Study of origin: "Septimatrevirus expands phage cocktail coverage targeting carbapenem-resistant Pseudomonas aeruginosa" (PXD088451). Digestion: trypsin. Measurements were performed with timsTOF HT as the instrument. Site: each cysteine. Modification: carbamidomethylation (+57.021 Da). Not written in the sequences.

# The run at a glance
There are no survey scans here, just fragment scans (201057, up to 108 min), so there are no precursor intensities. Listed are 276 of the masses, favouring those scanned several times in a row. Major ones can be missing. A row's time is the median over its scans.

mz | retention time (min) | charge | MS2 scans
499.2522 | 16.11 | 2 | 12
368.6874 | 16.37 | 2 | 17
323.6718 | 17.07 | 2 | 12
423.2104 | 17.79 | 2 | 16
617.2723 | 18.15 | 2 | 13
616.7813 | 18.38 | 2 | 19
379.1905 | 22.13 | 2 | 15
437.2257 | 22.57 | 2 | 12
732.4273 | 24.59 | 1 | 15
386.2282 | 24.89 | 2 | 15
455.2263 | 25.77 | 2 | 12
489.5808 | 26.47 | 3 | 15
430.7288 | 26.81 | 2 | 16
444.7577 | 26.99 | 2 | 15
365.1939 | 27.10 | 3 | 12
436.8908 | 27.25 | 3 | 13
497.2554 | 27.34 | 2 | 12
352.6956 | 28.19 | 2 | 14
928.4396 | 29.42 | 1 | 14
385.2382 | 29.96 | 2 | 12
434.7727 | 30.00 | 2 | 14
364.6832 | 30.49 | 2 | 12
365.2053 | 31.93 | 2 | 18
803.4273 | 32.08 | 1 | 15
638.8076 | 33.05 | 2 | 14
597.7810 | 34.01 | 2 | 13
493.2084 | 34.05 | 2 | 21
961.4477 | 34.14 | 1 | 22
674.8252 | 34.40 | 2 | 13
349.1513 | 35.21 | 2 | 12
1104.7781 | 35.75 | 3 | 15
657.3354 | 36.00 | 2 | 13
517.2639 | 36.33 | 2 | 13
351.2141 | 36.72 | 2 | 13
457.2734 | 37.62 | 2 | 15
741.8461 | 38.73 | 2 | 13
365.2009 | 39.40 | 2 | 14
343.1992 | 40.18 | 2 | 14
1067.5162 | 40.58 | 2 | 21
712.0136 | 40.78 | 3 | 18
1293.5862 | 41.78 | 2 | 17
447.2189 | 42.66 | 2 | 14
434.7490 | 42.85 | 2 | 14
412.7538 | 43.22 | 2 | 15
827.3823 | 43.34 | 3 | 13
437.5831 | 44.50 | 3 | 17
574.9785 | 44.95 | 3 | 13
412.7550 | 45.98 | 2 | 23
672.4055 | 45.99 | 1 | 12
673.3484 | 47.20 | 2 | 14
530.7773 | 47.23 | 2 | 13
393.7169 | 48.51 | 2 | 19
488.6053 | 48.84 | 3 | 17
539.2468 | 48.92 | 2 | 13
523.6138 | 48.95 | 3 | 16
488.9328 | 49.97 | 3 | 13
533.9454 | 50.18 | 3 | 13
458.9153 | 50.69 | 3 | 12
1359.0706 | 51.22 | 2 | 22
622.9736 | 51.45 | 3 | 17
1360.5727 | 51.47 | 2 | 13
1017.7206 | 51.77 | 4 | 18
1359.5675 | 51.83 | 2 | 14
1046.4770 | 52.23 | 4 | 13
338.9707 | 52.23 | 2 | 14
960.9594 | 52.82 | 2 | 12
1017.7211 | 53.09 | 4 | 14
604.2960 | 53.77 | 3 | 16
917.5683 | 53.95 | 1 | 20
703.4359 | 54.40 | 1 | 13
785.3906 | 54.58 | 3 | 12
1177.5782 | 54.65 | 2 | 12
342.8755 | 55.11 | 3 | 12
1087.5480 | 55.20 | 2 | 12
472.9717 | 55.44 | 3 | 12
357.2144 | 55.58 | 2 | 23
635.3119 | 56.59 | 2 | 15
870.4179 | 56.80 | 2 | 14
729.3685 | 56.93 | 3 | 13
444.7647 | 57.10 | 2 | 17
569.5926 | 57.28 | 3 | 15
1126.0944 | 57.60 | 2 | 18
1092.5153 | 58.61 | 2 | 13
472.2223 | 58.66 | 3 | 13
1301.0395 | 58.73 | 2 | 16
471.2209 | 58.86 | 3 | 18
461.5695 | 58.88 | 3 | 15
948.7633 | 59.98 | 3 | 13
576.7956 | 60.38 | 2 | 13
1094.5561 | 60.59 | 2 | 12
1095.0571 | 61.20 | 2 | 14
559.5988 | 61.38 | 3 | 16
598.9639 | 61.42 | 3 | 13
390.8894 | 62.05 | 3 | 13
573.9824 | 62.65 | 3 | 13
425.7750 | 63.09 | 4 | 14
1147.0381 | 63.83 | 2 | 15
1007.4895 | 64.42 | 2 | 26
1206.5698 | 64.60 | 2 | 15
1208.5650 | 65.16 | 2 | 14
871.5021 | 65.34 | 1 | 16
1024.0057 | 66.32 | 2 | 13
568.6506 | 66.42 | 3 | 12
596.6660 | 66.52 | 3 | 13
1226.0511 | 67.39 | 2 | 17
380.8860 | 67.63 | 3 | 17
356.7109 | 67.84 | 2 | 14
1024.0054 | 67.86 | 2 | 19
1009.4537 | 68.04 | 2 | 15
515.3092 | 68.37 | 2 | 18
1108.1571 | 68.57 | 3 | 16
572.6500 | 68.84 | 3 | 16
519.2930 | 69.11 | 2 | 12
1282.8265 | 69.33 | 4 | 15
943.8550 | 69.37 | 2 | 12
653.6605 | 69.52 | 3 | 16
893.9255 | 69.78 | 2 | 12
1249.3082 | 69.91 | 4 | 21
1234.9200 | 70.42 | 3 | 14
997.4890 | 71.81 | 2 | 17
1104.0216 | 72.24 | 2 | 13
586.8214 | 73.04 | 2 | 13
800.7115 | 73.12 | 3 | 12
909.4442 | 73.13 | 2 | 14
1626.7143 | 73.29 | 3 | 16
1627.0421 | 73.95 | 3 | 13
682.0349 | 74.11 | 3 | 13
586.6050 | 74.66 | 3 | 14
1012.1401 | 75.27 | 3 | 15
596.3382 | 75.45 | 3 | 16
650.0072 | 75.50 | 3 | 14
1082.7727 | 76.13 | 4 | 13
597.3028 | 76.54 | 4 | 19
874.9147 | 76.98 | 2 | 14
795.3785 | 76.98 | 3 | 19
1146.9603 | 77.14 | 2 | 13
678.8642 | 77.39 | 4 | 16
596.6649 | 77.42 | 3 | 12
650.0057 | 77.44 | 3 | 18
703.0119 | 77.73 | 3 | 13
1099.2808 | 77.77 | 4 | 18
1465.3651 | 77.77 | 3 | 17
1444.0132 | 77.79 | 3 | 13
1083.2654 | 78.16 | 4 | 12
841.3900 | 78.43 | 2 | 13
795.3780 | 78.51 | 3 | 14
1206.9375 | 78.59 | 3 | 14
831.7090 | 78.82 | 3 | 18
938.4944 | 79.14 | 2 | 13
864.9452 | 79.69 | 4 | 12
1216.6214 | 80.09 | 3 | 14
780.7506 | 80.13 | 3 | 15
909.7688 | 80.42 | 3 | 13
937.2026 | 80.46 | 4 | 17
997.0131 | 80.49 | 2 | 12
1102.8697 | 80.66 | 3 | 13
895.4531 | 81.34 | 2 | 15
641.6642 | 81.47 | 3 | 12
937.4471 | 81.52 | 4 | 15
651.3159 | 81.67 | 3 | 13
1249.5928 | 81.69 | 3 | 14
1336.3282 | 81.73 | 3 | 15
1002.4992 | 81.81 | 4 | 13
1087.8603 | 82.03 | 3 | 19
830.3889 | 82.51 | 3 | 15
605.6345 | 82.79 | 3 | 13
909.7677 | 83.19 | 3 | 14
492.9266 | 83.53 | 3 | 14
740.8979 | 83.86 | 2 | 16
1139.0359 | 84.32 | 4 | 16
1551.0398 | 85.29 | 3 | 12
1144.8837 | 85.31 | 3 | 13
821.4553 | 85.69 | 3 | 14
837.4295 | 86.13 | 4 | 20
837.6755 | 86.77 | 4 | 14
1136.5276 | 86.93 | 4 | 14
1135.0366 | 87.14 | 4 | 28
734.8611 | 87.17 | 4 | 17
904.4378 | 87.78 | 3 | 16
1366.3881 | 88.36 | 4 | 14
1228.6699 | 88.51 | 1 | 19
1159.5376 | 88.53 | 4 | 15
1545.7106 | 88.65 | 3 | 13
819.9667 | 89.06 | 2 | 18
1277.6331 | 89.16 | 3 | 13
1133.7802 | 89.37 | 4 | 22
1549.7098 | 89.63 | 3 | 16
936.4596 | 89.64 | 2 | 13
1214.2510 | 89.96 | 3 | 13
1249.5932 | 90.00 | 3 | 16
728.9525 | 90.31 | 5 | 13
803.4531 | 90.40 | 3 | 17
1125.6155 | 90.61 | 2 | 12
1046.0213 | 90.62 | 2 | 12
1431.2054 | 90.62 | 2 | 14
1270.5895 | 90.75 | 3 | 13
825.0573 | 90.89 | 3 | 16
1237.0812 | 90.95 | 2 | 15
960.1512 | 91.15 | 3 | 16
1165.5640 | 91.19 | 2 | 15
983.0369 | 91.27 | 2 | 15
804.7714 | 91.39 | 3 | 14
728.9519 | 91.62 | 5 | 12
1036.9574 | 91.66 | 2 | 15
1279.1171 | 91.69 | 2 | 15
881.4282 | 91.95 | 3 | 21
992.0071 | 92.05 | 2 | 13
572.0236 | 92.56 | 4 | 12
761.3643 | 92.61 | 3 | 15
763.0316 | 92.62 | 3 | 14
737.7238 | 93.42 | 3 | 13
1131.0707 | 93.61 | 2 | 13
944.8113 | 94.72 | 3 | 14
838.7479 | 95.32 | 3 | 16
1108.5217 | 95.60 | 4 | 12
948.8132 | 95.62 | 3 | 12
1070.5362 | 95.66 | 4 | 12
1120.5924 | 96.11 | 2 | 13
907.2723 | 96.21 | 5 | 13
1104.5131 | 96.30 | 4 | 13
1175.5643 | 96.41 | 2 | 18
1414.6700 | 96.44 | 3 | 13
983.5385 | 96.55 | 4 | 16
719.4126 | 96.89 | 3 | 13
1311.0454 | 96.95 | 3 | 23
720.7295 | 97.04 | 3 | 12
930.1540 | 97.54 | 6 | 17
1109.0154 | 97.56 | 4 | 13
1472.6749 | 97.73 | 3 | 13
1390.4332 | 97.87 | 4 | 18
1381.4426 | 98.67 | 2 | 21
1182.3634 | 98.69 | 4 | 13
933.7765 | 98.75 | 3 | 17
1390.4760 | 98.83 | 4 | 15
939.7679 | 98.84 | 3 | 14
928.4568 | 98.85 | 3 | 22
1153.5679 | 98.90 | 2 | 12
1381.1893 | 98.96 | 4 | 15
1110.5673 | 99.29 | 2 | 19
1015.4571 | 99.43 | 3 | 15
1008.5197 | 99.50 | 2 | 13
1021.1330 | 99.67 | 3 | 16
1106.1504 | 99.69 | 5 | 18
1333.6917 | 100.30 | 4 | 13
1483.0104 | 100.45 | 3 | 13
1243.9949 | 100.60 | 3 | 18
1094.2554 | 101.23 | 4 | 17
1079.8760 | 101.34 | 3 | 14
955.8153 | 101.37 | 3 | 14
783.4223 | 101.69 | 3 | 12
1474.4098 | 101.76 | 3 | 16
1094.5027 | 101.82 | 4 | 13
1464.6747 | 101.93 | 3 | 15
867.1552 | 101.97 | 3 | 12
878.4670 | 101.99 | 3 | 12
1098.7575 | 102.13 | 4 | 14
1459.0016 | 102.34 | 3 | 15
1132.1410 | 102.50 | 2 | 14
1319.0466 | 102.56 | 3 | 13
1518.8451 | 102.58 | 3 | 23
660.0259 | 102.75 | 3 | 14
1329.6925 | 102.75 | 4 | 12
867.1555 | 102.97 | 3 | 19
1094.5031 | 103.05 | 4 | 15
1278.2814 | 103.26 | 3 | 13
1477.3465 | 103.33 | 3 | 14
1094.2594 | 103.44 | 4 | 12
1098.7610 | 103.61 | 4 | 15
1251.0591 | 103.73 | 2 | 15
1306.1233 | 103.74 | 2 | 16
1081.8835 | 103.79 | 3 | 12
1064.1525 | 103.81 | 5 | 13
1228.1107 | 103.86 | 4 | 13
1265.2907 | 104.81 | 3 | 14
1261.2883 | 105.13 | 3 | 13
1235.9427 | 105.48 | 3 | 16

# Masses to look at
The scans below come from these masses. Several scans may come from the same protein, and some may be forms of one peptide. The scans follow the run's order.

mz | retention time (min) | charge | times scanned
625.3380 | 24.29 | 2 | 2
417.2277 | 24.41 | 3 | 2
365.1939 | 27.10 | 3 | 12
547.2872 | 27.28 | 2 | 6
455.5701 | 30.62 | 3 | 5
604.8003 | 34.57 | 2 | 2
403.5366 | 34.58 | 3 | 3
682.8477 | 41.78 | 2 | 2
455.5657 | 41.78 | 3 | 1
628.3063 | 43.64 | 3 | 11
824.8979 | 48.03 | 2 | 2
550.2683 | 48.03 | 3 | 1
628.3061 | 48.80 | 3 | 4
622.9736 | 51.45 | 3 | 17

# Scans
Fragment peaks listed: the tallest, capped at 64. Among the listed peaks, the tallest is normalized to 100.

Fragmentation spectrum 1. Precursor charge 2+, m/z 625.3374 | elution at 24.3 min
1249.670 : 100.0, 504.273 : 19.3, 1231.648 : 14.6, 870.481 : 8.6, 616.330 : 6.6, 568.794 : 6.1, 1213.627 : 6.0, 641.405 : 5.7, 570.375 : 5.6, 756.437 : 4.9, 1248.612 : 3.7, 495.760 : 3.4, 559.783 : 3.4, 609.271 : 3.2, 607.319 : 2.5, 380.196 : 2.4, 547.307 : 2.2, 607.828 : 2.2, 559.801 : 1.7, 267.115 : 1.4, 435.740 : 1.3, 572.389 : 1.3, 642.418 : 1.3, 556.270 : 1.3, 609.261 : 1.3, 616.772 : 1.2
Annotation: 570.375: y5; 641.405: y6; 756.437: y7; 870.481: y8; 435.740: y8^2+; 504.273: y9^2+; 568.794: y10^2+; 380.196: b3; 609.261: b5; 495.760: y9-NH3^2+; 559.783: y10-H2O^2+; 616.330: p-H2O^2+; 1249.670: p
Ranked matches:
1) IEHNDAPGLKR	confident, 99%
From: Uncharacterized protein (A0A6M4B9T0, Pseudomonas phage Epa15)

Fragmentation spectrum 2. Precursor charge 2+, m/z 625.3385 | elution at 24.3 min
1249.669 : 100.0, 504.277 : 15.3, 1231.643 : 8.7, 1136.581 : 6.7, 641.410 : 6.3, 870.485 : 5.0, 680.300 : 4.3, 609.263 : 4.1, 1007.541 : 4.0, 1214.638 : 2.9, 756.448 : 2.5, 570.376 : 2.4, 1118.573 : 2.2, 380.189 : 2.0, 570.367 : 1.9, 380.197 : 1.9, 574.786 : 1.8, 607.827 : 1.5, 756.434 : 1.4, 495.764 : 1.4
Same precursor as scan 1 and at about the same time. Shared peaks include that scan's b3, b5, y5, y6, y7, y8 and y9^2+.
Annotation: 570.376: y5; 641.410: y6; 756.434: y7; 870.485: y8; 1007.541: y9; 504.277: y9^2+; 1136.581: y10; 380.189: b3; 609.263: b5; 680.300: b6; 495.764: y9-NH3^2+; 1118.573: y10-H2O; 1249.669: p
Ranked matches:
1) IEHNDAPGLKR	confident, 99%
From: Uncharacterized protein (A0A6M4B9T0, Pseudomonas phage Epa15)

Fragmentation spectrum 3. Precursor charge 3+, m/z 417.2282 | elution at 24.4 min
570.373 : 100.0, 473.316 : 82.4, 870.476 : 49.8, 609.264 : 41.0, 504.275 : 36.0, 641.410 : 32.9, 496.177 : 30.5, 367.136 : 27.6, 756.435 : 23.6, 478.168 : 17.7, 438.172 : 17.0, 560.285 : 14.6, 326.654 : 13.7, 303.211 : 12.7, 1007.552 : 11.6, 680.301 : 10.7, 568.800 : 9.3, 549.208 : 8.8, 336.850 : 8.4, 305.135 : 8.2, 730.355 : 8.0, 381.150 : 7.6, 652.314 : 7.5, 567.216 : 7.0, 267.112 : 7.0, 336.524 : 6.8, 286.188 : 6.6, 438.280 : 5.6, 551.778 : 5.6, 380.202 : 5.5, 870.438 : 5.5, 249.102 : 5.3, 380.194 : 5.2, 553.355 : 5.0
Same neutral mass as scan 2, at another charge and at about the same time. The peaks in common include scan 2's b5, b6, y5, y6, y7, y8, y9 and y9^2+.
Annotation: 303.211: y2; 473.316: y4; 570.373: y5; 641.410: y6; 756.435: y7; 870.476: y8; 1007.552: y9; 504.275: y9^2+; 568.800: y10^2+; 380.194: b3; 609.264: b5; 305.135: b5^2+; 680.301: b6; 286.188: y2-NH3; 553.355: y5-NH3; 560.285: y10-NH3^2+; 367.136: int(HND); 381.150: int(EHN); 438.172: int(HNDA); 496.177: int(EHND)
Ranked matches:
1) IEHNDAPGLKR	confident, 99%
From: Uncharacterized protein (A0A6M4B9T0, Pseudomonas phage Epa15)

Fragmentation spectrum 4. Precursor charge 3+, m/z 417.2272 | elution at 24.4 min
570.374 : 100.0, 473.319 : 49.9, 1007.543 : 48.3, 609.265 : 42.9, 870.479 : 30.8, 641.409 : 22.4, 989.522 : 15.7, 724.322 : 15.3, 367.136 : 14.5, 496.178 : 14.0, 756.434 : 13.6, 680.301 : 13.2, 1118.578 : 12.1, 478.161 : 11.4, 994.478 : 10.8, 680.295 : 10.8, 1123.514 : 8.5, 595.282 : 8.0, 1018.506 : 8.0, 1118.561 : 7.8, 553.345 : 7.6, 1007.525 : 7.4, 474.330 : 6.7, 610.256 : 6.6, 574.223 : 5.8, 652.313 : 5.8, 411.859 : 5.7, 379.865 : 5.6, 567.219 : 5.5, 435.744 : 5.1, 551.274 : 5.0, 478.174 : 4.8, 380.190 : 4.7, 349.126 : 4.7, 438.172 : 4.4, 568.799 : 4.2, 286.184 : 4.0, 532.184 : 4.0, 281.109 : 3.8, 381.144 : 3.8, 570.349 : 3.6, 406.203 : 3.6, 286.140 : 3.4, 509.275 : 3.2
The same neutral mass as scan 1, in a different charge state and at about the same time. The peaks in common include scan 1's b3, b5, y5, y6, y7, y8, y8^2+ and y10^2+.
Annotation: 473.319: y4; 570.374: y5; 641.409: y6; 756.434: y7; 870.479: y8; 435.744: y8^2+; 1007.543: y9; 568.799: y10^2+; 380.190: b3; 609.265: b5; 680.301: b6; 286.184: y2-NH3; 553.345: y5-NH3; 989.522: y9-H2O; 1118.578: y10-H2O; 367.136: int(HND); 438.172: int(HNDA); 496.178: int(EHND)
Ranked matches:
1) IEHNDAPGLKR	confident, 99%
From: Uncharacterized protein (A0A6M4B9T0, Pseudomonas phage Epa15)

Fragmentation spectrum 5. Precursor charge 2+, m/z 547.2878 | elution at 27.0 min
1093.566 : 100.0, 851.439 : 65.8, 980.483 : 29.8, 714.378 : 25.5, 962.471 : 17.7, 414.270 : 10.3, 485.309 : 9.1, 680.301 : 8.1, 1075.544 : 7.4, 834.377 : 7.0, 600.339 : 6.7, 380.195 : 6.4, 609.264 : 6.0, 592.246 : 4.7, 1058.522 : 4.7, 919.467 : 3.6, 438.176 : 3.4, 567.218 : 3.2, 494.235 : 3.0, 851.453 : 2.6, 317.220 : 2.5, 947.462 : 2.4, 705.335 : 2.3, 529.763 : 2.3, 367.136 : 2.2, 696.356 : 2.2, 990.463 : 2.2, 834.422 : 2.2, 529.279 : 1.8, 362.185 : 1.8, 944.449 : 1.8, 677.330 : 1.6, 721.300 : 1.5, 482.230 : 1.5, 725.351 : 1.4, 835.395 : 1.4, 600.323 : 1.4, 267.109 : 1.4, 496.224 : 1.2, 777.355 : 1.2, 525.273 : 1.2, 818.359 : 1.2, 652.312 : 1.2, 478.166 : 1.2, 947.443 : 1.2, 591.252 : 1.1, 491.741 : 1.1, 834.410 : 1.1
Against scan 4, this peptide measures about 156.10 Da lighter. Shared peaks include scan 4's b3, b5 and b6. Moved by the same mass: that scan's y4 to 317.220 (y3 here), y5 to 414.270 (y4 here), y6 to 485.309 (y5 here), y7 to 600.339 (y6 here), y8 to 714.378 (y7 here).
Annotation: 317.220: y3; 414.270: y4; 485.309: y5; 600.339: y6; 714.378: y7; 851.439: y8; 980.483: y9; 380.195: b3; 494.235: b4; 609.264: b5; 680.301: b6; 777.355: b7; 834.377: b8; 947.462: b9; 834.410: y8-NH3; 962.471: y9-H2O; 482.230: y9-NH3^2+; 362.185: b3-H2O; 591.252: b5-H2O; 919.467: a9; 1093.566: p; 267.109: int(EH); 367.136: int(HND); 438.176: int(HNDA)
Ranked matches:
1) IEHNDAPGLK	confident, 99%
From: Uncharacterized protein (A0A6M4B9T0, Pseudomonas phage Epa15)

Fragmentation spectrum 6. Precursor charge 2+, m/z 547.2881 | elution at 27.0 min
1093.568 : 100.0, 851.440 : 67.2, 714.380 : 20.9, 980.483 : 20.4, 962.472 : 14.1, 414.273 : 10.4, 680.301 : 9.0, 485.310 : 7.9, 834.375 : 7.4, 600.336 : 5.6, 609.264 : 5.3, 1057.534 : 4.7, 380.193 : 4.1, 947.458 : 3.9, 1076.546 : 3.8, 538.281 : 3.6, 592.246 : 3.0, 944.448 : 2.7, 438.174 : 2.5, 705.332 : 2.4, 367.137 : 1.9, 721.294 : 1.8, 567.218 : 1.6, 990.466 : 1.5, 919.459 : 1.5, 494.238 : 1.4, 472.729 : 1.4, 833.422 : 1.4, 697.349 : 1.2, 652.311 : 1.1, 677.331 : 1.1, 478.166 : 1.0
Same precursor as scan 5 and at about the same time. Shared peaks include scan 5's b8, b9, y4, y5, y6, y7, y8 and y9.
Annotation: 414.273: y4; 485.310: y5; 600.336: y6; 714.380: y7; 851.440: y8; 980.483: y9; 380.193: b3; 494.238: b4; 609.264: b5; 680.301: b6; 834.375: b8; 947.458: b9; 697.349: y7-NH3; 833.422: y8-H2O; 962.472: y9-H2O; 652.311: a6; 538.281: p-H2O^2+; 1093.568: p; 367.137: int(HND); 438.174: int(HNDA)
Ranked matches:
1) IEHNDAPGLK	confident, 99%
From: Uncharacterized protein (A0A6M4B9T0, Pseudomonas phage Epa15)

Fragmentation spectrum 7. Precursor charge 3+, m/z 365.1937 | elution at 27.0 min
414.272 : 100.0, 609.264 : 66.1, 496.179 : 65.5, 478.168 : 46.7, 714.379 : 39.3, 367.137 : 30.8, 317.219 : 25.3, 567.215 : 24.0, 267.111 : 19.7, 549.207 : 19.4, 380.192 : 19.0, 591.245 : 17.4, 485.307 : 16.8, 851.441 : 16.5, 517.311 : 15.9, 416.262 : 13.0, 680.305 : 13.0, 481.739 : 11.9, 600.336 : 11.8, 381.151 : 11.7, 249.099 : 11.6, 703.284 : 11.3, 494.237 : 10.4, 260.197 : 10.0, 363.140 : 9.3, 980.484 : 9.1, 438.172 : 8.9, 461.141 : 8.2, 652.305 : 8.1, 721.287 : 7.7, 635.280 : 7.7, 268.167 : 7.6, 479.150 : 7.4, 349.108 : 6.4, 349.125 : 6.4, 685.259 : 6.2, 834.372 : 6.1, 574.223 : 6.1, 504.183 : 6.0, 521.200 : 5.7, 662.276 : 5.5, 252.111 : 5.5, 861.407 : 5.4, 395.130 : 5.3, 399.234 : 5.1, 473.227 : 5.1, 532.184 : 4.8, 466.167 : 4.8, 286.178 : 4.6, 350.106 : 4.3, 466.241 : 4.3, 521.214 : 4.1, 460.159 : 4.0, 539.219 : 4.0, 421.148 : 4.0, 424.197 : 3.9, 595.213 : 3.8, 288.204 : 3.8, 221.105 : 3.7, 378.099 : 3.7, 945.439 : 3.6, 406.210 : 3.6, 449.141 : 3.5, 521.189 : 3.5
The same neutral mass as scan 5, at another charge and at about the same time. Recurring here: scan 5's b8, y3, y4, y5, y6, y7, y8 and y9.
Annotation: 260.197: y2; 317.219: y3; 414.272: y4; 485.307: y5; 600.336: y6; 714.379: y7; 851.441: y8; 980.484: y9; 380.192: b3; 494.237: b4; 609.264: b5; 680.305: b6; 834.372: b8; 481.739: y9-H2O^2+; 466.241: a4; 652.305: a6; 249.099: int(EH-H2O); 252.111: int(HN); 267.111: int(EH); 268.167: int(PGL); 363.140: int(EHN-H2O); 367.137: int(HND); 381.151: int(EHN); 438.172: int(HNDA); 496.179: int(EHND)
Ranked matches:
1) IEHNDAPGLK	confident, 99%
From: Uncharacterized protein (A0A6M4B9T0, Pseudomonas phage Epa15)

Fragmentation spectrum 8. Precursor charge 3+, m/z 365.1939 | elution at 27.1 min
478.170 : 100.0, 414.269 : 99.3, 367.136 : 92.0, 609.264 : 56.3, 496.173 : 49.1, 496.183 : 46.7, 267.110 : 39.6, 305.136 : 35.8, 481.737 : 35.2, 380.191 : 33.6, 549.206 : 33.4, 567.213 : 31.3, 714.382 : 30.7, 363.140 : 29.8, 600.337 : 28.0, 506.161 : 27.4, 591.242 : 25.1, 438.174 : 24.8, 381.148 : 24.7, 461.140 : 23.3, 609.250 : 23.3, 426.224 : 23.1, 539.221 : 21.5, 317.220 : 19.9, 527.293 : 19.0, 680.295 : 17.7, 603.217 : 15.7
Same precursor as scan 7 and at about the same time. Shared peaks include scan 7's b3, b5, b6, y3, y4, y6 and y7.
Annotation: 317.220: y3; 414.269: y4; 600.337: y6; 714.382: y7; 426.224: y8^2+; 380.191: b3; 609.264: b5; 305.136: b5^2+; 680.295: b6; 481.737: y9-H2O^2+; 267.110: int(EH); 367.136: int(HND); 438.174: int(HNDA); 496.183: int(EHND)
Ranked matches:
1) IEHNDAPGLK	confident, 99%
From: Uncharacterized protein (A0A6M4B9T0, Pseudomonas phage Epa15)

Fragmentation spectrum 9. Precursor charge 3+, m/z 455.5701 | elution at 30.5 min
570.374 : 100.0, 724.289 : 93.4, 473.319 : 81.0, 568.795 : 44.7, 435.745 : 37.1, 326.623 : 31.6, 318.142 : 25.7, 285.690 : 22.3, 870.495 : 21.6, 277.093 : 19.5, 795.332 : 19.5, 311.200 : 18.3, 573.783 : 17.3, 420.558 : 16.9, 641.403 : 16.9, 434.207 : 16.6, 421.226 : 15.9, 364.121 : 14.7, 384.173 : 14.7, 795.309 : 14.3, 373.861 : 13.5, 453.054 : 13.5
Compared with scan 3, this peptide measures about 115.03 Da heavier. Shared peaks include that scan's y4, y5, y6 and y10^2+. Shifted by that mass: that scan's b5 to 724.289 (b6 here), b6 to 795.332 (b7 here).
Annotation: 473.319: y4; 570.374: y5; 285.690: y5^2+; 641.403: y6; 435.745: y8^2+; 568.795: y10^2+; 724.289: b6; 795.332: b7
Ranked matches:
1) DIEHNDAPGLKR	fairly confident, 90%
From: Uncharacterized protein (A0A6M4B9T0, Pseudomonas phage Epa15)

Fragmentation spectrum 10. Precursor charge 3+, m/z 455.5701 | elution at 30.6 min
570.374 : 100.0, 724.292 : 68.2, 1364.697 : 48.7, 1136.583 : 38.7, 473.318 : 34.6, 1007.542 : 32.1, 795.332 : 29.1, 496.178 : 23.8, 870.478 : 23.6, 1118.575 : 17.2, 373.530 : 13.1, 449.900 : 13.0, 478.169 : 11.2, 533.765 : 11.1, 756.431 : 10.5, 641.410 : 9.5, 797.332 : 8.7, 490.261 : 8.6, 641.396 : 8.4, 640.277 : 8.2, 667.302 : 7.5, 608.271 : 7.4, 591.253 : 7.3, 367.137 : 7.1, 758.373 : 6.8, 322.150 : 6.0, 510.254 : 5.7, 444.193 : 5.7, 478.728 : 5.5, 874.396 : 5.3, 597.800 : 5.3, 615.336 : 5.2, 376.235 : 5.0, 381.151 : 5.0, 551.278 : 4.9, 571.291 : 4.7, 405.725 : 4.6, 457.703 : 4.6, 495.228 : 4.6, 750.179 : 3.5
The same precursor as scan 9 and at about the same time. The peaks in common include scan 9's b6, b7, y4, y5 and y6.
Annotation: 473.318: y4; 570.374: y5; 641.410: y6; 756.431: y7; 870.478: y8; 1007.542: y9; 1136.583: y10; 495.228: b4; 724.292: b6; 795.332: b7; 1118.575: y10-H2O; 591.253: b5-H2O; 449.900: p-NH3^3+; 1364.697: p; 367.137: int(HND); 381.151: int(EHN); 496.178: int(EHND)
Ranked matches:
1) DIEHNDAPGLKR	confident, 99%
From: Uncharacterized protein (A0A6M4B9T0, Pseudomonas phage Epa15)

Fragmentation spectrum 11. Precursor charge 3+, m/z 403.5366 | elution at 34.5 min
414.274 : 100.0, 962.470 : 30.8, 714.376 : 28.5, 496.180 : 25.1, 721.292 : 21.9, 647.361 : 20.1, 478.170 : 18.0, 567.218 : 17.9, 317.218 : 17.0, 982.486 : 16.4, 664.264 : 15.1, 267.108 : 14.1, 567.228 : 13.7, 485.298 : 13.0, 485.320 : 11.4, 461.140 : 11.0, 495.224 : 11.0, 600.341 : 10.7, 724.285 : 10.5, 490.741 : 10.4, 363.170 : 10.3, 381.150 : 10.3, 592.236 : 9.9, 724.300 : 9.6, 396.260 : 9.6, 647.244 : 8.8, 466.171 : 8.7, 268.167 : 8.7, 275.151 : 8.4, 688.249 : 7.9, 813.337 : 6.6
Relative to scan 6, this peptide measures about 115.03 Da heavier. Recurring here: that scan's y4, y6 and y7. Shifted by that mass: scan 6's b3 to 495.224 (b4 here), b5 to 724.285 (b6 here).
Annotation: 317.218: y3; 414.274: y4; 600.341: y6; 714.376: y7; 490.741: y9^2+; 495.224: b4; 724.285: b6; 396.260: y4-H2O; 962.470: y9-H2O; 592.236: b5-NH3; 267.108: int(EH); 268.167: int(PGL); 381.150: int(EHN); 496.180: int(EHND)
Ranked matches:
1) DIEHNDAPGLK	confident, 99%
From: Uncharacterized protein (A0A6M4B9T0, Pseudomonas phage Epa15)

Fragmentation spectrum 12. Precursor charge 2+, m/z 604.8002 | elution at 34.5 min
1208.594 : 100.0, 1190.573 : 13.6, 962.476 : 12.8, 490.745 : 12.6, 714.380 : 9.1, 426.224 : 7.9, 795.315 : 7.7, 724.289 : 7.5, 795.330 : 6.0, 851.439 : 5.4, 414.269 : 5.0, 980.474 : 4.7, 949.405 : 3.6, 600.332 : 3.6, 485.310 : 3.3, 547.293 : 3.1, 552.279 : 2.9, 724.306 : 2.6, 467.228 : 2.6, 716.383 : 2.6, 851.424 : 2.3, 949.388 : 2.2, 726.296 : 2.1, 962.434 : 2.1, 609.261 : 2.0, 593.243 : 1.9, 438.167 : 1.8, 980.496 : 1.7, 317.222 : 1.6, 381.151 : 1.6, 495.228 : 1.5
The same neutral mass as scan 11, in a different charge state and at about the same time. The peaks in common include that scan's b4, b6, y3, y4, y6, y7 and y9^2+.
Annotation: 317.222: y3; 414.269: y4; 485.310: y5; 600.332: y6; 714.380: y7; 851.439: y8; 426.224: y8^2+; 980.474: y9; 490.745: y9^2+; 547.293: y10^2+; 495.228: b4; 609.261: b5; 724.289: b6; 795.330: b7; 949.405: b9; 962.476: y9-H2O; 467.228: a4; 1208.594: p; 381.151: int(EHN)
Ranked matches:
1) DIEHNDAPGLK	confident, 99%
From: Uncharacterized protein (A0A6M4B9T0, Pseudomonas phage Epa15)

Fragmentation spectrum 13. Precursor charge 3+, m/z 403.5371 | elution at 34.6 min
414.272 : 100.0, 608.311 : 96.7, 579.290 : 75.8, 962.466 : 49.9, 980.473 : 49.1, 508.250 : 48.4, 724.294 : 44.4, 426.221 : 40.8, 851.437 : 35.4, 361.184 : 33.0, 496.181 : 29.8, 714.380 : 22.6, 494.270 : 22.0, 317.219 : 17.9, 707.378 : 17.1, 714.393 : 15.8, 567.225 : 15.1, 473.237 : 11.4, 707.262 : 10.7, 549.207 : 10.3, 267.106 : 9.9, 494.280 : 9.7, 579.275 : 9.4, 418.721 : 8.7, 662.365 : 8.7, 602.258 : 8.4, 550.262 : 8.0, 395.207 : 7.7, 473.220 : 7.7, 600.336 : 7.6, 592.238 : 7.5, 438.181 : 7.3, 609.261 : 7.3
The same precursor as scan 11 and at about the same time. Recurring here: that scan's b6, y3, y4, y6 and y7.
Annotation: 317.219: y3; 414.272: y4; 600.336: y6; 714.380: y7; 851.437: y8; 426.221: y8^2+; 980.473: y9; 609.261: b5; 724.294: b6; 962.466: y9-H2O; 592.238: b5-NH3; 707.262: b6-NH3; 438.181: b8-NH3^2+; 496.181: int(EHND)
Ranked matches:
1) DIEHNDAPGLK	confident, 99%
From: Uncharacterized protein (A0A6M4B9T0, Pseudomonas phage Epa15)

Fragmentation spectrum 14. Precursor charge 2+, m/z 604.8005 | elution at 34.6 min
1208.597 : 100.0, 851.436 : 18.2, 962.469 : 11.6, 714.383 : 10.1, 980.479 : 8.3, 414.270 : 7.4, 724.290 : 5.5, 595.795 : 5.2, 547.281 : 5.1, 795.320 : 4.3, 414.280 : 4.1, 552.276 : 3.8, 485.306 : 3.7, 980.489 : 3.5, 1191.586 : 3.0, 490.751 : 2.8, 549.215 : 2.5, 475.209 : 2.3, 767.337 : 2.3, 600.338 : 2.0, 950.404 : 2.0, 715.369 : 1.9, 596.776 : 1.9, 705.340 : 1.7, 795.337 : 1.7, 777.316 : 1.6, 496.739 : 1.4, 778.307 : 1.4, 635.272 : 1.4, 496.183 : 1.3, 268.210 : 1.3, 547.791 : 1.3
Same precursor as scan 12 and at about the same time. Recurring here: that scan's y4, y5, y6, y7, y8, y9, y9^2+ and y10^2+.
Annotation: 414.270: y4; 485.306: y5; 600.338: y6; 714.383: y7; 851.436: y8; 980.479: y9; 490.751: y9^2+; 547.281: y10^2+; 724.290: b6; 795.320: b7; 475.209: b9^2+; 962.469: y9-H2O; 777.316: b7-H2O; 778.307: b7-NH3; 595.795: p-H2O^2+; 1208.597: p
Ranked matches:
1) DIEHNDAPGLK	confident, 99%
From: Uncharacterized protein (A0A6M4B9T0, Pseudomonas phage Epa15)

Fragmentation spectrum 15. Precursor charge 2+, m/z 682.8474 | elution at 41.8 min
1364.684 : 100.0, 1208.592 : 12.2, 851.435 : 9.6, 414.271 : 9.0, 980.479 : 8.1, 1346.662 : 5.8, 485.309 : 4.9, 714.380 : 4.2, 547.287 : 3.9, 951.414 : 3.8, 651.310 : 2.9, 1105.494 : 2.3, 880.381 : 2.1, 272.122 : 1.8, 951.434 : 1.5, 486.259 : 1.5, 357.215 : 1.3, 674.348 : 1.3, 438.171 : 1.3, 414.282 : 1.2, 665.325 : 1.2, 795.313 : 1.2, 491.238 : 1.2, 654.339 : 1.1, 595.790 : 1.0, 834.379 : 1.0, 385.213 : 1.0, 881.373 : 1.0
Against scan 13, the neutral mass is about 156.09 Da heavier. The peaks in common include that scan's y4, y7, y8 and y9. Shifted by that mass: that scan's b6 to 880.381 (b8 here).
Annotation: 414.271: y4; 485.309: y5; 714.380: y7; 851.435: y8; 980.479: y9; 547.287: y10^2+; 1208.592: y11; 654.339: y12^2+; 272.122: b3; 385.213: b4; 651.310: b6; 880.381: b8; 951.414: b9; 1105.494: b11; 595.790: y11-H2O^2+; 357.215: a4; 1364.684: p; 438.171: int(HNDA)
Ranked matches:
1) GVDIEHNDAPGLK	confident, 99%
From: Uncharacterized protein (A0A6M4B9T0, Pseudomonas phage Epa15)

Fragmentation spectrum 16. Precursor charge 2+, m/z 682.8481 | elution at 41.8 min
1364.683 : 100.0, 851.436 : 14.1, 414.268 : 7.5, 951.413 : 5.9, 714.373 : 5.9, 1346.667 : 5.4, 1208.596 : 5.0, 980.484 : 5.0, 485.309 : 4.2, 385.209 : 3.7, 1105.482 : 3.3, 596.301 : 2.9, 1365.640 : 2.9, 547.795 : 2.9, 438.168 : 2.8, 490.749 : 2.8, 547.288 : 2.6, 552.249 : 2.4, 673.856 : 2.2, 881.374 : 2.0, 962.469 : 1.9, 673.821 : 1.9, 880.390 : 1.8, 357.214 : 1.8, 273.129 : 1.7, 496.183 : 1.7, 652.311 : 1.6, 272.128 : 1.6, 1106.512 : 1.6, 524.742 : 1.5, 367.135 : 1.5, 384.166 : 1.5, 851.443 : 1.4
The same precursor as scan 15 and at about the same time. The peaks in common include scan 15's b11, y4, y5, y7, y8, y9, y10^2+ and y11.
Annotation: 414.268: y4; 485.309: y5; 714.373: y7; 851.436: y8; 980.484: y9; 490.749: y9^2+; 547.288: y10^2+; 1208.596: y11; 272.128: b3; 385.209: b4; 880.390: b8; 951.413: b9; 524.742: b10^2+; 1105.482: b11; 962.469: y9-H2O; 357.214: a4; 1364.683: p; 367.135: int(HND); 496.183: int(EHND); 547.795: y10^2+ 13C
Ranked matches:
1) GVDIEHNDAPGLK	confident, 99%
From: Uncharacterized protein (A0A6M4B9T0, Pseudomonas phage Epa15)

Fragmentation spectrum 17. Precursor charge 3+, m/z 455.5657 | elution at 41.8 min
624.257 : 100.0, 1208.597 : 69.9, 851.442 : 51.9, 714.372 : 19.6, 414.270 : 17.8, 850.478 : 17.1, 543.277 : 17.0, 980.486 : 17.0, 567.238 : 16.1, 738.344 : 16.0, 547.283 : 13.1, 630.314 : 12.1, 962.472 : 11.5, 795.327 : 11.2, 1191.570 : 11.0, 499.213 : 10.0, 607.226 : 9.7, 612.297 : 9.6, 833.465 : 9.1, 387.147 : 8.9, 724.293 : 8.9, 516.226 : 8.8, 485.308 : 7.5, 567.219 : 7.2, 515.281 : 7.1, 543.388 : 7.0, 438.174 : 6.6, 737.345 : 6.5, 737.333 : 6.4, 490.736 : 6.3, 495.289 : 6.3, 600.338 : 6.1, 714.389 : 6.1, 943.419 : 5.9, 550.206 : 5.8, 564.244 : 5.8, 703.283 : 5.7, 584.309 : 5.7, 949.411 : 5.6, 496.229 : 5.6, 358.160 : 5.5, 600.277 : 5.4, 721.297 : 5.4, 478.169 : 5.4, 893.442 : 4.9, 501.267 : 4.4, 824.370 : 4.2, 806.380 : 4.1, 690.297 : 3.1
The same neutral mass as scan 15, at another charge and at about the same time. Shared peaks include scan 15's y4, y5, y7, y8, y9, y10^2+ and y11.
Annotation: 414.270: y4; 485.308: y5; 600.338: y6; 714.372: y7; 851.442: y8; 980.486: y9; 490.736: y9^2+; 547.283: y10^2+; 1208.597: y11; 962.472: y9-H2O; 1191.570: y11-NH3; 516.226: b10-NH3^2+; 358.160: int(DIE); 438.174: int(HNDA)
Ranked matches:
1) GVDIEHNDAPGLK	confident, 99%
From: Uncharacterized protein (A0A6M4B9T0, Pseudomonas phage Epa15)

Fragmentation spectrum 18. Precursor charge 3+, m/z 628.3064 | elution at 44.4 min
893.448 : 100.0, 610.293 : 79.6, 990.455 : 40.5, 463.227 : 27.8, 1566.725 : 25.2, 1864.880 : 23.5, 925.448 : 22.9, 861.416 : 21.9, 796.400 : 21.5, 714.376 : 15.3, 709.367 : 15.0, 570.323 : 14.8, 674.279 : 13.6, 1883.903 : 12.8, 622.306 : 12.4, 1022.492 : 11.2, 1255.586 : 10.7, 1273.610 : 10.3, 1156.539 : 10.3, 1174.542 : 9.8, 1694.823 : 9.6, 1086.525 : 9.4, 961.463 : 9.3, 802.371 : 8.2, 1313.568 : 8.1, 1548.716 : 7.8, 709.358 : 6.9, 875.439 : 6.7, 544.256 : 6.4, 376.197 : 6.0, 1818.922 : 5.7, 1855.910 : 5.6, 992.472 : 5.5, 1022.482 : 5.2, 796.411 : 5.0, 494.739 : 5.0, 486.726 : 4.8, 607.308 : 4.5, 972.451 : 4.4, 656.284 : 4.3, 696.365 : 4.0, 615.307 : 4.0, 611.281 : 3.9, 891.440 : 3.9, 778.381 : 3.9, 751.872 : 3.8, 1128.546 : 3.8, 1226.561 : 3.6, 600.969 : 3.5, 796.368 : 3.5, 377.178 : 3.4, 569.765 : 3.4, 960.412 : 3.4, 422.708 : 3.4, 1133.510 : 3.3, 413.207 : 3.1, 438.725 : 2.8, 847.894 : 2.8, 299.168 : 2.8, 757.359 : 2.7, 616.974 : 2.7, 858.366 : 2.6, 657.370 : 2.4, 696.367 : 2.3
Annotation: 376.197: y3; 463.227: y4; 610.293: y5; 709.367: y6; 796.400: y7; 893.448: y8; 1022.492: y9; 1226.561: y11; 1313.568: y12; 1566.725: y15; 1694.823: y16; 891.440: y17^2+; 570.323: b6; 714.376: b8; 861.416: b9; 990.455: b10; 544.256: b11^2+; 1174.542: b12; 1273.610: b13; 778.381: y7-H2O; 875.439: y8-H2O; 1548.716: y15-H2O; 299.168: b3-H2O; 696.367: b8-H2O; 972.451: b10-H2O; 486.726: b10-H2O^2+; 1156.539: b12-H2O; 1255.586: b13-H2O; 622.306: p-H2O^3+; 413.207: int(EPSV)
Ranked matches:
1) TSKPGVSGM[Oxidation]EPSVFSSNR	confident, 99%
From: Uncharacterized protein (A0A6M4B9T0, Pseudomonas phage Epa15)

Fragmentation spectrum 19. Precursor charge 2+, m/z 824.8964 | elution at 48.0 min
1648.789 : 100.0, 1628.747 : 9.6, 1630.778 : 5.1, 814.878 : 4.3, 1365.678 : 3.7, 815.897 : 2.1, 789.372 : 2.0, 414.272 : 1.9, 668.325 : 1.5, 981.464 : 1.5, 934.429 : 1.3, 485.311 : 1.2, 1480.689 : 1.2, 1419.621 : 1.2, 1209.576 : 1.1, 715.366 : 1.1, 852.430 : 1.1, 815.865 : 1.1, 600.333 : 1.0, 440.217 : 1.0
Compared with scan 17, the neutral mass is about 284.10 Da heavier. The peaks in common include scan 17's y4, y5 and y6.
Annotation: 414.272: y4; 485.311: y5; 600.333: y6; 715.366: y7; 852.430: y8; 981.464: y9; 1209.576: y11; 1365.678: y13; 1480.689: y14; 789.372: y15^2+; 440.217: b5; 668.325: b7; 934.429: b9; 815.897: p-H2O^2+; 1648.789: p
Ranked matches:
1) APDGVDIEHN[Deamidated]DAPGLK	confident, 99%
From: Uncharacterized protein (A0A6M4B9T0, Pseudomonas phage Epa15)

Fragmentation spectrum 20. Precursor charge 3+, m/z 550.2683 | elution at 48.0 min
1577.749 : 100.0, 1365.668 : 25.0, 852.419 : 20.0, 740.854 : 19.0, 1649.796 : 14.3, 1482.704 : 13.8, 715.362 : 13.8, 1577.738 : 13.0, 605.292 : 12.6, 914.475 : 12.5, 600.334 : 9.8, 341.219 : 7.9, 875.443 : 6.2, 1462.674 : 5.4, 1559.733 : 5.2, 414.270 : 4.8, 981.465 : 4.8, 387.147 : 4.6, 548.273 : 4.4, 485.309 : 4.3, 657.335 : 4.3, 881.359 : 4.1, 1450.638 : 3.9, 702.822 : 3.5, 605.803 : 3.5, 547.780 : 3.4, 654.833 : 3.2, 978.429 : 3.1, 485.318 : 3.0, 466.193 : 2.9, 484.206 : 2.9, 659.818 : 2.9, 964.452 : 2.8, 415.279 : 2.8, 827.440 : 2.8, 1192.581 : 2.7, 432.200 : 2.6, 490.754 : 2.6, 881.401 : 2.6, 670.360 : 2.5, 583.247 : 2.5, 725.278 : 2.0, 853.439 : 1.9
The same neutral mass as scan 19, in a different charge state and at about the same time. Recurring here: scan 19's y4, y5, y6, y7, y8, y9 and y13.
Annotation: 414.270: y4; 485.309: y5; 600.334: y6; 715.362: y7; 852.419: y8; 981.465: y9; 547.780: y10^2+; 605.292: y11^2+; 654.833: y12^2+; 1365.668: y13; 740.854: y14^2+; 1577.749: y15; 964.452: y9-NH3; 1462.674: y14-H2O; 1559.733: y15-H2O; 484.206: int(PDGVD)
Ranked matches:
1) APDGVDIEHN[Deamidated]DAPGLK	confident, 99%
From: Uncharacterized protein (A0A6M4B9T0, Pseudomonas phage Epa15)

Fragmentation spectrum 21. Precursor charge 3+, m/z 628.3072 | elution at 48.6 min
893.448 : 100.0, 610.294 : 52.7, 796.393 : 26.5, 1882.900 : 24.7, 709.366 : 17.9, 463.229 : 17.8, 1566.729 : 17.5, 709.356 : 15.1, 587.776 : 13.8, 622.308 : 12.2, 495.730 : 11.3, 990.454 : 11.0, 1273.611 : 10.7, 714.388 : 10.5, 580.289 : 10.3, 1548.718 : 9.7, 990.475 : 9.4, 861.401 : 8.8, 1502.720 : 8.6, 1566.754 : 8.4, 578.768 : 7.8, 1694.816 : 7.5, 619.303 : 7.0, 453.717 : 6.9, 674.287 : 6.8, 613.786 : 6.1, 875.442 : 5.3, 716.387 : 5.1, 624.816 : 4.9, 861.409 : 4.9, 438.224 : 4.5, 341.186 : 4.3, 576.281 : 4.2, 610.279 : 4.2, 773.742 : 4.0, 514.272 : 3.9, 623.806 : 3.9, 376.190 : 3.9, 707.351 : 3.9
Same precursor as scan 18, but 4 min later. The peaks in common include that scan's y3, y4, y5, y6, y7, y8, y15 and y16.
Annotation: 376.190: y3; 463.229: y4; 610.294: y5; 709.366: y6; 796.393: y7; 893.448: y8; 613.786: y11^2+; 1566.729: y15; 1694.816: y16; 714.388: b8; 861.409: b9; 990.454: b10; 495.730: b10^2+; 587.776: b12^2+; 1273.611: b13; 875.442: y8-H2O; 438.224: y8-H2O^2+; 1502.720: y15-CH4SO; 1548.718: y15-H2O; 578.768: b12-H2O^2+; 622.308: p-H2O^3+; 1882.900: p
Ranked matches:
1) TSKPGVSGM[Oxidation]EPSVFSSNR	confident, 99%
From: Uncharacterized protein (A0A6M4B9T0, Pseudomonas phage Epa15)

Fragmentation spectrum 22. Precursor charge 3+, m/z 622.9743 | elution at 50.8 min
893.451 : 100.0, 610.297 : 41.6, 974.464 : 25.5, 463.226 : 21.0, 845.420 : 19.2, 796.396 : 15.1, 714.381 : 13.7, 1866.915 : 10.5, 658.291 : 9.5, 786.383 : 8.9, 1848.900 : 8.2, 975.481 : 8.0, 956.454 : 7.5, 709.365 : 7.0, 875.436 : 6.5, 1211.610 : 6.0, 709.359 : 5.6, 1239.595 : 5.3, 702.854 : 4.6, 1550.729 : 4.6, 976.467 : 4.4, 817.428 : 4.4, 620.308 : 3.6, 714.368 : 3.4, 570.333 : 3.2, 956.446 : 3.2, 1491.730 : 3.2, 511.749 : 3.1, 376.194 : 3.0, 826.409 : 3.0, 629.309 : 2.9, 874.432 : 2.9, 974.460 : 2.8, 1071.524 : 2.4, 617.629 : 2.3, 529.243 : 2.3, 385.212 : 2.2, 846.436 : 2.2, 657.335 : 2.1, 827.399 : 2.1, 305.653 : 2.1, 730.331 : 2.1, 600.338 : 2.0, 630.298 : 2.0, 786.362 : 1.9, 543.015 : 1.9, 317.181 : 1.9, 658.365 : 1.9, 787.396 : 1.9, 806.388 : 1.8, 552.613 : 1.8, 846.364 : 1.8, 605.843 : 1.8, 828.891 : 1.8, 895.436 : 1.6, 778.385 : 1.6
Compared with scan 18, this peptide measures about 16.00 Da lighter. Shared peaks include scan 18's b6, b8, y3, y4, y5, y6, y7 and y8. Moved by the same mass: that scan's b9 to 845.420, b10 to 974.460, y15 to 1550.729.
Annotation: 376.194: y3; 463.226: y4; 610.297: y5; 305.653: y5^2+; 709.365: y6; 796.396: y7; 893.451: y8; 511.749: y9^2+; 1550.729: y15; 317.181: b3; 570.333: b6; 714.381: b8; 845.420: b9; 974.460: b10; 1071.524: b11; 629.309: b13^2+; 702.854: b14^2+; 1491.730: b15; 778.385: y7-H2O; 875.436: y8-H2O; 874.432: y17-H2O^2+; 827.399: b9-H2O; 956.454: b10-H2O; 1239.595: b13-H2O; 620.308: b13-H2O^2+; 817.428: a9; 1866.915: p; 529.243: int(PGVSGM)
Ranked matches:
1) TSKPGVSGMEPSVFSSNR	confident, 99%
From: Uncharacterized protein (A0A6M4B9T0, Pseudomonas phage Epa15)

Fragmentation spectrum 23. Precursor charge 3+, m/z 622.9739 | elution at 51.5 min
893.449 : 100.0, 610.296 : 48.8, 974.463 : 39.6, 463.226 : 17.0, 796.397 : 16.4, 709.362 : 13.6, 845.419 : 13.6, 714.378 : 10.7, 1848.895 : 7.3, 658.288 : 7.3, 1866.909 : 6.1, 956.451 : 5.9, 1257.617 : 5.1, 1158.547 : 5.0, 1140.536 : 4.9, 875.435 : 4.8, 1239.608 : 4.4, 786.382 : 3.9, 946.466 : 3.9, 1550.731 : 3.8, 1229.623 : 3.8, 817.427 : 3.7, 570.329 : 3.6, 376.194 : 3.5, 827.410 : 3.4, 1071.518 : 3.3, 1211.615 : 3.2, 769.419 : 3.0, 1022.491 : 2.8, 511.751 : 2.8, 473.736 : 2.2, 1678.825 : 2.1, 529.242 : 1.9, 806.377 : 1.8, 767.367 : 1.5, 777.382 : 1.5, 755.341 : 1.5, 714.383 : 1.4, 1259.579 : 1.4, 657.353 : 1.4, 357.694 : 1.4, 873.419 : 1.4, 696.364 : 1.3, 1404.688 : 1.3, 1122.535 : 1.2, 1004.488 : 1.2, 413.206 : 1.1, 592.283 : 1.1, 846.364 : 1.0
Same precursor as scan 22. Shared peaks include that scan's y3, y4, y5, y6, y7, y8, y9^2+ and y15.
Annotation: 376.194: y3; 463.226: y4; 610.296: y5; 709.362: y6; 796.397: y7; 893.449: y8; 1022.491: y9; 511.751: y9^2+; 1550.731: y15; 1678.825: y16; 570.329: b6; 657.353: b7; 714.378: b8; 357.694: b8^2+; 845.419: b9; 974.463: b10; 1071.518: b11; 1158.547: b12; 1257.617: b13; 1404.688: b14; 592.283: y5-H2O; 875.435: y8-H2O; 1004.488: y9-H2O; 696.364: b8-H2O; 827.410: b9-H2O; 956.451: b10-H2O; 1140.536: b12-H2O; 1239.608: b13-H2O; 817.427: a9; 946.466: a10; 1229.623: a13; 1866.909: p; 413.206: int(EPSV); 529.242: int(PGVSGM)
Ranked matches:
1) TSKPGVSGMEPSVFSSNR	confident, 99%
From: Uncharacterized protein (A0A6M4B9T0, Pseudomonas phage Epa15)

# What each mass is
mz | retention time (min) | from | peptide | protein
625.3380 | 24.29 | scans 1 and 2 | IEHNDAPGLKR | Uncharacterized protein (A0A6M4B9T0)
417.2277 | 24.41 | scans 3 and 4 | IEHNDAPGLKR | Uncharacterized protein (A0A6M4B9T0)
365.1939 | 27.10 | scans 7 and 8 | IEHNDAPGLK | Uncharacterized protein (A0A6M4B9T0)
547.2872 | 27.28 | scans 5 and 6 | IEHNDAPGLK | Uncharacterized protein (A0A6M4B9T0)
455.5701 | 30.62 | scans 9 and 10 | DIEHNDAPGLKR | Uncharacterized protein (A0A6M4B9T0)
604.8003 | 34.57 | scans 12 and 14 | DIEHNDAPGLK | Uncharacterized protein (A0A6M4B9T0)
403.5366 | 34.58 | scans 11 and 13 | DIEHNDAPGLK | Uncharacterized protein (A0A6M4B9T0)
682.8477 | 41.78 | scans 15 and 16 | GVDIEHNDAPGLK | Uncharacterized protein (A0A6M4B9T0)
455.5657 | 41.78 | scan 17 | GVDIEHNDAPGLK | Uncharacterized protein (A0A6M4B9T0)
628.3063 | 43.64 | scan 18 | TSKPGVSGM[Oxidation]EPSVFSSNR | Uncharacterized protein (A0A6M4B9T0)
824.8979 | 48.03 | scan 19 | APDGVDIEHN[Deamidated]DAPGLK | Uncharacterized protein (A0A6M4B9T0)
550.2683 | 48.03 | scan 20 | APDGVDIEHN[Deamidated]DAPGLK | Uncharacterized protein (A0A6M4B9T0)
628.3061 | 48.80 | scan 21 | TSKPGVSGM[Oxidation]EPSVFSSNR | Uncharacterized protein (A0A6M4B9T0)
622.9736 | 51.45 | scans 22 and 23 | TSKPGVSGMEPSVFSSNR | Uncharacterized protein (A0A6M4B9T0)

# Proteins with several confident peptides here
- Scans 1, 2, 3, 4, 5, 6, 7, 8, 9, 10, 11, 12, 13, 14, 15, 16, 17, 18, 19, 20, 21, 22 and 23: 7 peptides of Uncharacterized protein (A0A6M4B9T0, Pseudomonas phage Epa15). These scans cover residues 590-624 of its 765 residues.